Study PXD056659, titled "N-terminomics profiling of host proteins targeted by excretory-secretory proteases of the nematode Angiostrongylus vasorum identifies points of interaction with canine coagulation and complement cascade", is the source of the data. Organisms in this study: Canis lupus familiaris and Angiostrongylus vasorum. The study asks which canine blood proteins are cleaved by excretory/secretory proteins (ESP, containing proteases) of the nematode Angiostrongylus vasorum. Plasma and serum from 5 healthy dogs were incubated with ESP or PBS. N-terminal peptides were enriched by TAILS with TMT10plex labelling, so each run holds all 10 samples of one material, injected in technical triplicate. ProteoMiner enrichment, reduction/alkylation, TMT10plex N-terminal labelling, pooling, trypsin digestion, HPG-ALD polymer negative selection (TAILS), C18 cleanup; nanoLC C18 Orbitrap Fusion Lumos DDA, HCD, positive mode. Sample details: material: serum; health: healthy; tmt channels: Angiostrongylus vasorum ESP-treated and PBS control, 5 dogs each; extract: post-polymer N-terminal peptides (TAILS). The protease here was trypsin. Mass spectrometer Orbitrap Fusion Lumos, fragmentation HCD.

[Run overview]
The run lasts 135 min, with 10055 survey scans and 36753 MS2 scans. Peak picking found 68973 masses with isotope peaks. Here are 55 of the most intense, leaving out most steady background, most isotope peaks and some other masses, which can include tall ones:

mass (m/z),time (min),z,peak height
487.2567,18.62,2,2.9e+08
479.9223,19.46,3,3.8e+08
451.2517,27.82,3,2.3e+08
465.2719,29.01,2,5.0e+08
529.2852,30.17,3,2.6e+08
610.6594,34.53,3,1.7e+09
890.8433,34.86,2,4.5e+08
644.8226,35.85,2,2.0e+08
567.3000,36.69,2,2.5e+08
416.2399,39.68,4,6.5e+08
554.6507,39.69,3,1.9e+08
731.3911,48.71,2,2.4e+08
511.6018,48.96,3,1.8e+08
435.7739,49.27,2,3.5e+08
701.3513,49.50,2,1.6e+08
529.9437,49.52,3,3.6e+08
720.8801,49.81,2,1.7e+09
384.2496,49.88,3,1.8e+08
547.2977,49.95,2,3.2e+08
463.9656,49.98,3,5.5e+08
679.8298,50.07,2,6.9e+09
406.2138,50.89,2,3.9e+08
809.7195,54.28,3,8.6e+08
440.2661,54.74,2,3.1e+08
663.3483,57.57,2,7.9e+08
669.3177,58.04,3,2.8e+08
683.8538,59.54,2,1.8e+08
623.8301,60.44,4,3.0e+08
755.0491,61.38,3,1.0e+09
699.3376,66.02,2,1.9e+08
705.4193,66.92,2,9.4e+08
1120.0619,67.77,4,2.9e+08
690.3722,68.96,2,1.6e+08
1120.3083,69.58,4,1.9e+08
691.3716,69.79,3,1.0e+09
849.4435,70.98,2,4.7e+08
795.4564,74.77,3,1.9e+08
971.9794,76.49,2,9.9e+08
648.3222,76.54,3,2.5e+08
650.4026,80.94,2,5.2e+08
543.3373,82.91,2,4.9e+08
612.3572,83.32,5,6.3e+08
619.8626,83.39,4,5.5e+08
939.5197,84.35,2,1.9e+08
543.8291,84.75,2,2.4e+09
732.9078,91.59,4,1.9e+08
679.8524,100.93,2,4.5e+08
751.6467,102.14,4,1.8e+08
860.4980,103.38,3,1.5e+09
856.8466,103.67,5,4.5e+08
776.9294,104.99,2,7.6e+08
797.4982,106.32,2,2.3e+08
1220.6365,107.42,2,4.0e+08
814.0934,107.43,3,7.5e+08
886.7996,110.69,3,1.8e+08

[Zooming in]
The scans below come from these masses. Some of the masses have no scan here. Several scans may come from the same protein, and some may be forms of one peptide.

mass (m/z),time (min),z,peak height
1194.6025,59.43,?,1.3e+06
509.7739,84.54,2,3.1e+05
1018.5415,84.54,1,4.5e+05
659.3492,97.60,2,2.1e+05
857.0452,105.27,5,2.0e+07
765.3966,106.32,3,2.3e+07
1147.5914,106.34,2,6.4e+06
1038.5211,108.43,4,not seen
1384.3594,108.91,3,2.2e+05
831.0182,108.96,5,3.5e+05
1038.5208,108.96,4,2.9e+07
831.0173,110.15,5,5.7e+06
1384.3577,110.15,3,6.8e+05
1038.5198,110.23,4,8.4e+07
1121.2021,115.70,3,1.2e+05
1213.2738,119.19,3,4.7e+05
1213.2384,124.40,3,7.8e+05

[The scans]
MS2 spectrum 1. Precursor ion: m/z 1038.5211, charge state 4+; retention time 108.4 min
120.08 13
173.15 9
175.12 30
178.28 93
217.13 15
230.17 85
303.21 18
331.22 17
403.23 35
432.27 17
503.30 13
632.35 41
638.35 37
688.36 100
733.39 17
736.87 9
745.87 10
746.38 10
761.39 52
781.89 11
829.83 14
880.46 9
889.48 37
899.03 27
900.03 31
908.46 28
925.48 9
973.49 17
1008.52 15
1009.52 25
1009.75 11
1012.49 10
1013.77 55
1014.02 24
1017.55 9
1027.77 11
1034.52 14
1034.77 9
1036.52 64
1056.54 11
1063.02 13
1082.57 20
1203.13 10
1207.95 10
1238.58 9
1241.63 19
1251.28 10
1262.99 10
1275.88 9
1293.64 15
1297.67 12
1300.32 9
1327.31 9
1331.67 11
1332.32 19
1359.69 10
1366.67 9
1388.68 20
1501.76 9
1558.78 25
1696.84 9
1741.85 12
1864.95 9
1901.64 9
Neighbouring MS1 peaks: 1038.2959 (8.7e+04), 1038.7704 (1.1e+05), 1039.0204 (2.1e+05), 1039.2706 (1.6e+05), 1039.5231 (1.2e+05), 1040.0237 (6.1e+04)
Fragment matches: 175.12 y1 +R | 403.23 y2 +K(succ) | 889.48 y6 | 688.36 y10++ | 745.87 y11++ +D | 331.22 b1 +(tmt)-T | 432.27 b2 +T | 503.30 b3 +A | 632.35 b4 +E | 761.39 b5 +E | 908.46 b6 +F | 1036.52 b7 +Q | 1388.68 b21++ | 736.87 y11-H2O++ | 1056.54 b14-NH3++ | 733.39 a5 | 880.46 a6 | 1008.52 a7 | 120.08 Imm-F | 230.17 whole tag | 746.38 y11++ M+1
Putative peptide: (tmt)-TTAEEFQPFFNEK(tmt)TFGAGEADC(cam)GLRPLFEK(succ)R, probability 40%
Protein: Prothrombin (F2, A0A8C0PX10, Canis lupus), if the peptide is right

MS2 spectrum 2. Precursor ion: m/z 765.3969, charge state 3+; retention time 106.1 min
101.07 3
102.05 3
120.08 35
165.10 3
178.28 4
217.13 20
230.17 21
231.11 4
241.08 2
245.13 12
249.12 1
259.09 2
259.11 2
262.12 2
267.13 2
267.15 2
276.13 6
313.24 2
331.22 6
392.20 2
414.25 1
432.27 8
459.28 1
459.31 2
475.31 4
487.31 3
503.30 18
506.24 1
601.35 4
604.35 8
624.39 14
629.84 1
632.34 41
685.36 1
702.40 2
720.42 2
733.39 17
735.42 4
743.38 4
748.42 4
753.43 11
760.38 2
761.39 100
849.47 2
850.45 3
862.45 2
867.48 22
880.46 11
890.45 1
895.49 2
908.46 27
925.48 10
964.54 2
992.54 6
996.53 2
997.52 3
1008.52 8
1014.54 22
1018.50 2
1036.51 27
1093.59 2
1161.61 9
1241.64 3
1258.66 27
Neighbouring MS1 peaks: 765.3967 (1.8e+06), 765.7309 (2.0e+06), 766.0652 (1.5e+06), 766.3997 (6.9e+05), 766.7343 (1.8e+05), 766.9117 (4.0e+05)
Fragment matches: 267.13 y2 +TF | 624.39 y3 +K(tmt) | 753.43 y4 +E | 867.48 y5 +N | 1014.54 y6 +F | 1161.61 y7 +F | 1258.66 y8 +P | 629.84 y8++ | 331.22 b1 +(tmt)-T | 432.27 b2 +T | 503.30 b3 +A | 632.34 b4 +E | 761.39 b5 +E | 908.46 b6 +F | 1036.51 b7 +Q | 249.12 y2-H2O | 735.42 y4-H2O | 849.47 y5-H2O | 850.45 y5-NH3 | 996.53 y6-H2O | 997.52 y6-NH3 | 1241.64 y8-NH3 | 414.25 b2-H2O | 743.38 b5-H2O | 890.45 b6-H2O | 1018.50 b7-H2O | 475.31 a3 | 604.35 a4 | 733.39 a5 | 880.46 a6 | 1008.52 a7 | 217.13 int. PF-CO | 241.08 int. EE-H2O | 245.13 int. PF | 259.09 int. EE | 262.12 int. FN | 276.13 int. FQ | 392.20 int. PFF | 459.31 int. K(tmt)T | 487.31 int. EK(tmt) | 506.24 int. PFFN | 601.35 int. NEK(tmt) | 702.40 int. NEK(tmt)T | 748.42 int. FNEK(tmt) | 992.54 int. PFFNEK(tmt) | 101.07 Imm-Q | 102.05 Imm-E | 120.08 Imm-F | 230.17 whole tag
Putative peptide: (tmt)-TTAEEFQPFFNEK(tmt)TF, probability 99%
Protein: Prothrombin (F2, A0A8C0PX10, Canis lupus)

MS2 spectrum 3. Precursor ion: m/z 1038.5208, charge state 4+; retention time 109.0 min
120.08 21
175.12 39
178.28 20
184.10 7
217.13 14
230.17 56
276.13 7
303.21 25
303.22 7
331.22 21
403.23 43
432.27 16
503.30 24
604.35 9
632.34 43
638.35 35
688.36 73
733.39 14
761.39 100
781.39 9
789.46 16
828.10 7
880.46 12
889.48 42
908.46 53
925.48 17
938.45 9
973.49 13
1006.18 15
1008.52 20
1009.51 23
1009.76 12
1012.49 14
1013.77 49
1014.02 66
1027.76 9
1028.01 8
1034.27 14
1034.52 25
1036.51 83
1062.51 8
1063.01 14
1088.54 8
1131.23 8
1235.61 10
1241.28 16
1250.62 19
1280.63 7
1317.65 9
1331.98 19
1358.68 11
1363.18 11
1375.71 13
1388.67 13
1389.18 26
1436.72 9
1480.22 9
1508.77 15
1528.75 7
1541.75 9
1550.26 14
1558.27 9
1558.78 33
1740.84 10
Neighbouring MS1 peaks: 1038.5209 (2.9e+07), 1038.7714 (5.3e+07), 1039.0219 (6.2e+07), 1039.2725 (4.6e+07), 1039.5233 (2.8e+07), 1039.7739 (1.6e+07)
Compared with scan 2, this peptide measures about 1856.89 Da heavier. Shared peaks include that scan's b1, b2, b3, b4, b5, b6 and b7. Shifted by that mass, divided by the ion's charge: that scan's y8++ to 1558.27 (y24++ here).
Fragment matches: 175.12 y1 +R | 403.23 y2 +K(succ) | 889.48 y6 | 1375.71 y10 | 688.36 y10++ | 781.39 y12++ +AD | 938.45 y16++ | 1062.51 y18++ +TF | 1558.27 y24++ | 331.22 b1 +(tmt)-T | 432.27 b2 +T | 503.30 b3 +A | 632.34 b4 +E | 761.39 b5 +E | 908.46 b6 +F | 1036.51 b7 +Q | 1280.63 b9 +PF | 1541.75 b11 +FN | 1388.67 b21++ | 1358.68 y10-NH3 | 303.22 a1 | 604.35 a4 | 733.39 a5 | 880.46 a6 | 1008.52 a7 | 1034.27 parent-NH3++++ | 276.13 int. FQ | 120.08 Imm-F | 230.17 whole tag | 1009.51 a7 M+1 | 1034.52 parent-NH3++++ M+1 | 1063.01 y18++ M+1 | 1389.18 b21++ M+1
Putative peptide: (tmt)-TTAEEFQPFFNEK(tmt)TFGAGEADC(cam)GLRPLFEK(succ)R, probability 90%
Protein: Prothrombin (F2, A0A8C0PX10, Canis lupus)

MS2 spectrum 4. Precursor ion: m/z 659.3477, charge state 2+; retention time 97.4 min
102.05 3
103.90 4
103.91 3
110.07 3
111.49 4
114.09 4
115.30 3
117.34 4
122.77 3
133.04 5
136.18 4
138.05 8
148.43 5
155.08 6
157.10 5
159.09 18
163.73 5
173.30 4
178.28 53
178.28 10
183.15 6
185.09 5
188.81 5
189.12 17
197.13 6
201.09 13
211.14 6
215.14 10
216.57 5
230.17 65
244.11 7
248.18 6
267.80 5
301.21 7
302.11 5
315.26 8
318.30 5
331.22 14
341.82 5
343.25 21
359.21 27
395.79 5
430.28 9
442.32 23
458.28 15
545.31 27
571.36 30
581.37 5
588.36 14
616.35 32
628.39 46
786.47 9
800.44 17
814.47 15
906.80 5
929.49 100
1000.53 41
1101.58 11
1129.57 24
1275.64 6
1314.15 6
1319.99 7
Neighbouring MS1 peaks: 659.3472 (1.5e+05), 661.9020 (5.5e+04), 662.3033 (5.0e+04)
Fragment matches: 189.12 y2 +IG | 343.25 b1 +(tmt)-I | 442.32 b2 +V | 571.36 b3 +E | 628.39 b4 +G | 814.47 b5 +W | 929.49 b6 +D | 1000.53 b7 +A | 1129.57 b8 +E | 315.26 a1 | 786.47 a5 | 1101.58 a8 | 201.09 int. AE | 244.11 int. GW | 302.11 int. WD | 102.05 Imm-E | 159.09 Imm-W | 230.17 whole tag
Putative peptide: (tmt)-IVEGWDAEIG, probability 99%
Protein: Prothrombin (F2, A0A8C0PX10, Canis lupus)

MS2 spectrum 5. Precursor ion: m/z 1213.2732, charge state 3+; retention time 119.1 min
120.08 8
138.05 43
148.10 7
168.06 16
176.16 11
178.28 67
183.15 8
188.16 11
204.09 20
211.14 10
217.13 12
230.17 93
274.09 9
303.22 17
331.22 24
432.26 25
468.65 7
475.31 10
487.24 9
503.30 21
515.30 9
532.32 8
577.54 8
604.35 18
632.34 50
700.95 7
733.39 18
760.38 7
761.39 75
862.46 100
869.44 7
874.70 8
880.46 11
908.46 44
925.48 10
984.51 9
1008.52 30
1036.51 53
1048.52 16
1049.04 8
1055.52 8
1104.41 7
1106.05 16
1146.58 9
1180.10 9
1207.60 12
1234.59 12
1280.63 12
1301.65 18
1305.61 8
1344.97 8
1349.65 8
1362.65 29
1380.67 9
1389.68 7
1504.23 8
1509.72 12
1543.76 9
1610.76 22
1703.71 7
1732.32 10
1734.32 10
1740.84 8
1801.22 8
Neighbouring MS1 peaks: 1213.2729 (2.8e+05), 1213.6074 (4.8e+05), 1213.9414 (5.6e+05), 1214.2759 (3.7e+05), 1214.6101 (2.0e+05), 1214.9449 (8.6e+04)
Compared with scan 2, this peptide measures about 1343.63 Da heavier. The peaks in common include scan 2's b1, b2, b3, b4, b5, b6 and b7. Moved by the same mass, divided by the ion's charge: scan 2's y2 to 1610.76 (y15 here), y8++ to 1301.65 (y21++ here).
Fragment matches: 532.32 y4 | 862.46 y7 +C(cam)GL | 1048.52 y9 +AD | 1234.59 y11 +GE | 1305.61 y12 +A | 1362.65 y13 +G | 1509.72 y14 +F | 1610.76 y15 +T | 984.51 y16++ +K(tmt) | 1049.04 y17++ +E | 1106.05 y18++ +N | 1301.65 y21++ +PFF | 331.22 b1 +(tmt)-T | 432.26 b2 +T | 503.30 b3 +A | 632.34 b4 +E | 761.39 b5 +E | 908.46 b6 +F | 1036.51 b7 +Q | 1280.63 b9 +PF | 515.30 y4-NH3 | 303.22 a1 | 475.31 a3 | 604.35 a4 | 733.39 a5 | 880.46 a6 | 1008.52 a7 | 1207.60 parent-NH3+++ | 183.15 int. PL-CO | 211.14 int. PL | 487.24 int. C(cam)GLR | 120.08 Imm-F | 230.17 whole tag
Putative peptide: (tmt)-TTAEEFQPFFNEK(tmt)TFGAGEADC(cam)GLRPLF, probability 99%
Protein: Prothrombin (F2, A0A8C0PX10, Canis lupus)

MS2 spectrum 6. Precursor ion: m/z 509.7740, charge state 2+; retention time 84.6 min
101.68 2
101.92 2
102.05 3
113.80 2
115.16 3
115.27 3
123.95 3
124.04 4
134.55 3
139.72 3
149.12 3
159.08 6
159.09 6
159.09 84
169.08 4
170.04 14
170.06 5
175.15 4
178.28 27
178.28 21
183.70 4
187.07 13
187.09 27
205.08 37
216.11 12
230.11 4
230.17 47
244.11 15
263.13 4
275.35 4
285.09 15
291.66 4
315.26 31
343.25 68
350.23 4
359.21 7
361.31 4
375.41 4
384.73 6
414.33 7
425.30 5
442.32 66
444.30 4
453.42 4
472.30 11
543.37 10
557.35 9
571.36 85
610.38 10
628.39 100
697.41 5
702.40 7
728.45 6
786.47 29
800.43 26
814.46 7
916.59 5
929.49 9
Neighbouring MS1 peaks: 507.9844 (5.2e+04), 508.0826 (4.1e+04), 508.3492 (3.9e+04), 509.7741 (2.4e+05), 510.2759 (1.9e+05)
Compared with scan 4, this peptide measures about 299.15 Da lighter. The peaks in common include that scan's b1, b2, b3, b4, b5 and b6.
Fragment matches: 205.08 y2 +DA | 343.25 b1 +(tmt)-I | 442.32 b2 +V | 571.36 b3 +E | 628.39 b4 +G | 814.46 b5 +W | 929.49 b6 +D | 187.07 y2-H2O | 610.38 b4-H2O | 315.26 a1 | 414.33 a2 | 543.37 a3 | 786.47 a5 | 216.11 int. GW-CO | 244.11 int. GW | 102.05 Imm-E | 159.09 Imm-W | 230.17 whole tag
Putative peptide: (tmt)-IVEGWDA, probability 98%
Protein: Prothrombin (F2, A0A8C0PX10, Canis lupus)

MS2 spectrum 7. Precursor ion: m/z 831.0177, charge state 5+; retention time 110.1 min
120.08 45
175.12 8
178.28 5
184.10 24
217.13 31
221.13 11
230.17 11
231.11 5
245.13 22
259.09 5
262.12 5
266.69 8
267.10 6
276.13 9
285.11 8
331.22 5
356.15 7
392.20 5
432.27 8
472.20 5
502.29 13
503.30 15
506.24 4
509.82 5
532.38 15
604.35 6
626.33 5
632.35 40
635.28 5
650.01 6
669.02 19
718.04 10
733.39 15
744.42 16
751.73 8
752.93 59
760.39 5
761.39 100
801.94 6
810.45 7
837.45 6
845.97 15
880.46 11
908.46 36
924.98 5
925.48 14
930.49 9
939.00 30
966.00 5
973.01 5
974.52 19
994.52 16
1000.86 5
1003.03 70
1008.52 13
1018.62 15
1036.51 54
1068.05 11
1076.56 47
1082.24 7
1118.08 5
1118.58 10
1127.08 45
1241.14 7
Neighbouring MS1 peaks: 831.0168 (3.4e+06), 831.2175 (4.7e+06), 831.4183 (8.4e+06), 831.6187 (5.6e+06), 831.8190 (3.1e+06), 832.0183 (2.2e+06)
Same neutral mass as scan 3, at another charge. A modification may sit on another residue here, which would move the fragments between the two sites. The peaks in common include scan 3's b1, b2, b3, b4, b5, b6, b7 and y1.
Fragment matches: 175.12 y1 +R | 532.38 y2 +K(tmt) | 266.69 y2++ | 1018.62 y6 | 509.82 y6++ | 752.93 y10++ | 502.29 y10+++ | 810.45 y11++ +D | 845.97 y12++ +A | 939.00 y14++ +GE | 626.33 y14+++ | 974.52 y15++ +A | 650.01 y15+++ | 1003.03 y16++ +G | 669.02 y16+++ | 1076.56 y17++ +F | 718.04 y17+++ | 1127.08 y18++ +T | 751.73 y18+++ | 1241.14 y19++ +K(succ) | 331.22 b1 +(tmt)-T | 432.27 b2 +T | 503.30 b3 +A | 632.35 b4 +E | 761.39 b5 +E | 908.46 b6 +F | 1036.51 b7 +Q | 744.42 y10-NH3++ | 801.94 y11-NH3++ | 837.45 y12-NH3++ | 930.49 y14-NH3++ | 966.00 y15-NH3++ | 994.52 y16-NH3++ | 1068.05 y17-NH3++ | 1118.08 y18-H2O++ | 1118.58 y18-NH3++ | 604.35 a4 | 733.39 a5 | 880.46 a6 | 1008.52 a7 | 217.13 int. PF-CO | 245.13 int. PF | 259.09 int. EE | 262.12 int. FN | 276.13 int. FQ | 392.20 int. PFF | 472.20 int. NEK(succ) | 506.24 int. PFFN | 635.28 int. PFFNE | 120.08 Imm-F | 230.17 whole tag
Putative peptide: (tmt)-TTAEEFQPFFNEK(succ)TFGAGEADC(cam)GLRPLFEK(tmt)R, probability 90%
Protein: Prothrombin (F2, A0A8C0PX10, Canis lupus)

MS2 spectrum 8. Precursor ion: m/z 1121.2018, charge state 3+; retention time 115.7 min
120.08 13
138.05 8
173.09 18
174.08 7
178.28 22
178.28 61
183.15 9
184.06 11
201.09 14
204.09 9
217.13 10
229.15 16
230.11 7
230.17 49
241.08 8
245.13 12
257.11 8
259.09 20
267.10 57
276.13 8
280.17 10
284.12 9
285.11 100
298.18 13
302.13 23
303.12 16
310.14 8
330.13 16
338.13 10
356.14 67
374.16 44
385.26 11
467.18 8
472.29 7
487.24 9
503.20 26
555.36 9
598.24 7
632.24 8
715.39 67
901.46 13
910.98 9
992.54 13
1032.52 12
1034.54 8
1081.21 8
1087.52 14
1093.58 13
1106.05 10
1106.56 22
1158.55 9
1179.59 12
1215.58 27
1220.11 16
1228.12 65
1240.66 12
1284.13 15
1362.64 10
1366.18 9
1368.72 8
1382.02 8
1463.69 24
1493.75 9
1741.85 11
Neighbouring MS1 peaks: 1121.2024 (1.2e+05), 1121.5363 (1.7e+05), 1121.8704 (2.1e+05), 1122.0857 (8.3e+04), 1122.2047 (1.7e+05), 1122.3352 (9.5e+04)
Fragment matches: 229.15 y2 +PL | 385.26 y3 +R | 555.36 y5 +GL | 715.39 y6 +C(cam) | 901.46 y8 +AD | 1087.52 y10 +GE | 1158.55 y11 +A | 1215.58 y12 +G | 1362.64 y13 +F | 1463.69 y14 +T | 120.08 Imm-F | 230.17 whole tag
Putative peptide: (tmt)-TTAEEFQPFFNEK(succ)TFGAGEADC(cam)GLRPL, probability 40%
Protein: Prothrombin (F2, A0A8C0PX10, Canis lupus), if the peptide is right

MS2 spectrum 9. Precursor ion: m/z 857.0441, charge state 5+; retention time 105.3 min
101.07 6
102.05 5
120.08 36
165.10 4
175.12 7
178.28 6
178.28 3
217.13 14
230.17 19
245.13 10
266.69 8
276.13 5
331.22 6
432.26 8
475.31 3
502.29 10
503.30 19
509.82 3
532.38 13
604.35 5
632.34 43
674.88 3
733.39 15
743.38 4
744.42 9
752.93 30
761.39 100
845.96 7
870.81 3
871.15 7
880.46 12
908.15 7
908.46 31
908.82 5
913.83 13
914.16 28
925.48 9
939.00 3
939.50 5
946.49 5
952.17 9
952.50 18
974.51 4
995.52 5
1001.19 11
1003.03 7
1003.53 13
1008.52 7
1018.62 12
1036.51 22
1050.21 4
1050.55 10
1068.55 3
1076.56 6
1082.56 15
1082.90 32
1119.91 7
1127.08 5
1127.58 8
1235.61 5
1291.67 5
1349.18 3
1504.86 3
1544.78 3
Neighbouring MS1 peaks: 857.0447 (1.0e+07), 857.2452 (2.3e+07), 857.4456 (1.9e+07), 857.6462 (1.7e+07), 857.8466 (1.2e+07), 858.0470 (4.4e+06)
Against scan 3, the neutral mass is about 130.13 Da heavier. The peaks in common include that scan's b1, b2, b3, b4, b5, b6, b7 and y1.
Fragment matches: 175.12 y1 +R | 532.38 y2 +K(tmt) | 266.69 y2++ | 1018.62 y6 | 509.82 y6++ | 1504.86 y10 | 752.93 y10++ | 502.29 y10+++ | 845.96 y12++ +AD | 939.00 y14++ +GE | 974.51 y15++ +A | 1003.03 y16++ +G | 1076.56 y17++ +F | 1127.08 y18++ +T | 870.81 y19+++ +K(tmt) | 913.83 y20+++ +E | 952.17 y21+++ +N(deam) | 1001.19 y22+++ +F | 1050.21 y23+++ +F | 1082.56 y24+++ +P | 331.22 b1 +(tmt)-T | 432.26 b2 +T | 503.30 b3 +A | 632.34 b4 +E | 761.39 b5 +E | 908.46 b6 +F | 1036.51 b7 +Q | 744.42 y10-NH3++ | 743.38 b5-H2O | 475.31 a3 | 604.35 a4 | 733.39 a5 | 880.46 a6 | 1008.52 a7 | 217.13 int. PF-CO | 245.13 int. PF | 276.13 int. FQ | 101.07 Imm-Q | 102.05 Imm-E | 120.08 Imm-F | 230.17 whole tag | 871.15 y19+++ M+1 | 914.16 y20+++ M+1 | 939.50 y14++ M+1 | 952.50 y21+++ M+1 | 1003.53 y16++ M+1 | 1050.55 y23+++ M+1 | 1082.90 y24+++ M+1 | 1127.58 y18++ M+1
Putative peptide: (tmt)-TTAEEFQPFFN(deam)EK(tmt)TFGAGEADC(cam)GLRPLFEK(tmt)R, probability 85%
Protein: Prothrombin (F2, A0A8C0PX10, Canis lupus)

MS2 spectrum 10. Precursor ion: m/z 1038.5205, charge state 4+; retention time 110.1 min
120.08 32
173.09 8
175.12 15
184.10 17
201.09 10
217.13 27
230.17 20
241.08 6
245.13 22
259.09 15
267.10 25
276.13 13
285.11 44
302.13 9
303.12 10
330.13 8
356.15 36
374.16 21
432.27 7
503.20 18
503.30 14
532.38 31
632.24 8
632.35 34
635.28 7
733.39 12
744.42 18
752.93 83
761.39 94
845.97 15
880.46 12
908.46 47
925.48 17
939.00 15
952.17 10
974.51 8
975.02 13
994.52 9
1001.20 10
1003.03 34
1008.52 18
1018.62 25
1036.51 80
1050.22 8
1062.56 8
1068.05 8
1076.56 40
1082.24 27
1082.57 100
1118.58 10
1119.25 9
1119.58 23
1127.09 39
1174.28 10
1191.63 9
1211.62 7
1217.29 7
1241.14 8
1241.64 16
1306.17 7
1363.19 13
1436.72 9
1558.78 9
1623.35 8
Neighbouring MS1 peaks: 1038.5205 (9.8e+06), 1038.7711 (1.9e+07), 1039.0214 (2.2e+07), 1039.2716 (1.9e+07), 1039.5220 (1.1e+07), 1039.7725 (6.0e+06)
Same neutral mass as scan 7, at another charge and at about the same time. Shared peaks include scan 7's y10++, y12++, y14++, y15++, y16++, y17++, y18++ and y19++.
Fragment matches: 175.12 y1 +R | 532.38 y2 +K(tmt) | 1018.62 y6 | 752.93 y10++ | 845.97 y12++ +AD | 939.00 y14++ +GE | 974.51 y15++ +A | 1003.03 y16++ +G | 1076.56 y17++ +F | 1127.09 y18++ +T | 1241.14 y19++ +K(succ) | 432.27 b2 +(tmt)-TT | 503.30 b3 +A | 632.35 b4 +E | 761.39 b5 +E | 908.46 b6 +F | 1036.51 b7 +Q | 744.42 y10-NH3++ | 994.52 y16-NH3++ | 1068.05 y17-NH3++ | 1118.58 y18-NH3++ | 733.39 a5 | 880.46 a6 | 1008.52 a7 | 173.09 int. TA | 201.09 int. AE | 217.13 int. PF-CO | 241.08 int. EE-H2O | 245.13 int. PF | 259.09 int. EE | 276.13 int. FQ | 302.13 int. TAE | 330.13 int. AEE | 635.28 int. PFFNE | 120.08 Imm-F | 230.17 whole tag | 975.02 y15++ M+1 | 1241.64 y19++ M+1
Putative peptide: (tmt)-TTAEEFQPFFNEK(succ)TFGAGEADC(cam)GLRPLFEK(tmt)R, probability 90%
Protein: Prothrombin (F2, A0A8C0PX10, Canis lupus)

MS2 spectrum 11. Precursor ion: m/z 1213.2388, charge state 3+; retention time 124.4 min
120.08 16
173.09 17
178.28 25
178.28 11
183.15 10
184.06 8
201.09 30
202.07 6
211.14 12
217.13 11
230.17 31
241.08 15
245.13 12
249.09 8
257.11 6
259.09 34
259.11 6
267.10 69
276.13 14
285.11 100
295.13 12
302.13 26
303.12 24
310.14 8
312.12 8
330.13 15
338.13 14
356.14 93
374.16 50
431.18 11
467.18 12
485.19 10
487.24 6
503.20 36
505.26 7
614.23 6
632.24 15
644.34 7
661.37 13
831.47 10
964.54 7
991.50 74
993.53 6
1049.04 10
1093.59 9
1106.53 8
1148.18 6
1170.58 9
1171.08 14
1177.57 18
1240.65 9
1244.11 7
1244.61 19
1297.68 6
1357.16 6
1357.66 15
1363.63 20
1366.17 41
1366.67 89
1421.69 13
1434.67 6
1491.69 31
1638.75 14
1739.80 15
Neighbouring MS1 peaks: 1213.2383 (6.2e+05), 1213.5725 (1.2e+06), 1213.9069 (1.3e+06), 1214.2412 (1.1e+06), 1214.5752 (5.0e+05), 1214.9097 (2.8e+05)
Fragment matches: 295.13 y2 +FE | 505.26 y4 +PL | 661.37 y5 +R | 831.47 y7 +GL | 991.50 y8 +C(cam) | 1106.53 y9 +D | 1177.57 y10 +A | 1363.63 y12 +GE | 1434.67 y13 +A | 1491.69 y14 +G | 1638.75 y15 +F | 1739.80 y16 +T | 644.34 y5-NH3 | 487.24 y8-H2O++ | 276.13 int. FGA | 302.13 int. TAE | 312.12 int. AEE-H2O | 330.13 int. AEE | 431.18 int. TAEE | 120.08 Imm-F | 230.17 whole tag
Putative peptide: (tmt)-TTAEEFQPFFNEK(succ)TFGAGEADC(cam)GLRPLFE, probability 40%
Protein: Prothrombin (F2, A0A8C0PX10, Canis lupus), if the peptide is right

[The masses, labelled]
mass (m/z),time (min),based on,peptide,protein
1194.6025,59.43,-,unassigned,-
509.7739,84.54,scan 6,(tmt)-IVEGWDA,Prothrombin (A0A8C0PX10)
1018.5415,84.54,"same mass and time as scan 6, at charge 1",(tmt)-IVEGWDA,Prothrombin (A0A8C0PX10)
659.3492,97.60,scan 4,(tmt)-IVEGWDAEIG,Prothrombin (A0A8C0PX10)
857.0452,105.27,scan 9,(tmt)-TTAEEFQPFFN(deam)EK(tmt)TFGAGEADC(cam)GLRPLFEK(tmt)R,Prothrombin (A0A8C0PX10)
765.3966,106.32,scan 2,(tmt)-TTAEEFQPFFNEK(tmt)TF,Prothrombin (A0A8C0PX10)
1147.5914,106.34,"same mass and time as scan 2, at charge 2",(tmt)-TTAEEFQPFFNEK(tmt)TF,Prothrombin (A0A8C0PX10)
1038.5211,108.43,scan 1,(tmt)-TTAEEFQPFFNEK(tmt)TFGAGEADC(cam)GLRPLFEK(succ)R (only a guess),"Prothrombin (A0A8C0PX10), if the peptide is right"
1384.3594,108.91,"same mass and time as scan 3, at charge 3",(tmt)-TTAEEFQPFFNEK(tmt)TFGAGEADC(cam)GLRPLFEK(succ)R,Prothrombin (A0A8C0PX10)
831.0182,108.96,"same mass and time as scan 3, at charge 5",(tmt)-TTAEEFQPFFNEK(tmt)TFGAGEADC(cam)GLRPLFEK(succ)R,Prothrombin (A0A8C0PX10)
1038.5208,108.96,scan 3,(tmt)-TTAEEFQPFFNEK(tmt)TFGAGEADC(cam)GLRPLFEK(succ)R,Prothrombin (A0A8C0PX10)
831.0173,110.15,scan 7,(tmt)-TTAEEFQPFFNEK(succ)TFGAGEADC(cam)GLRPLFEK(tmt)R,Prothrombin (A0A8C0PX10)
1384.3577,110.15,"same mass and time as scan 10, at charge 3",(tmt)-TTAEEFQPFFNEK(succ)TFGAGEADC(cam)GLRPLFEK(tmt)R,Prothrombin (A0A8C0PX10)
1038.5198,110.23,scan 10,(tmt)-TTAEEFQPFFNEK(succ)TFGAGEADC(cam)GLRPLFEK(tmt)R,Prothrombin (A0A8C0PX10)
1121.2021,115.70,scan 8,(tmt)-TTAEEFQPFFNEK(succ)TFGAGEADC(cam)GLRPL (only a guess),"Prothrombin (A0A8C0PX10), if the peptide is right"
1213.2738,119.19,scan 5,(tmt)-TTAEEFQPFFNEK(tmt)TFGAGEADC(cam)GLRPLF,Prothrombin (A0A8C0PX10)
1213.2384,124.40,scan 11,(tmt)-TTAEEFQPFFNEK(succ)TFGAGEADC(cam)GLRPLFE (only a guess),"Prothrombin (A0A8C0PX10), if the peptide is right"

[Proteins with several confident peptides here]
- Scans 2, 3, 4, 5, 6, 7, 9 and 10: 5 peptides of Prothrombin (F2, A0A8C0PX10, Canis lupus). These scans cover residues 314-344 and 363-372 of its 621 residues. Scans 1, 8 and 11 may belong here too.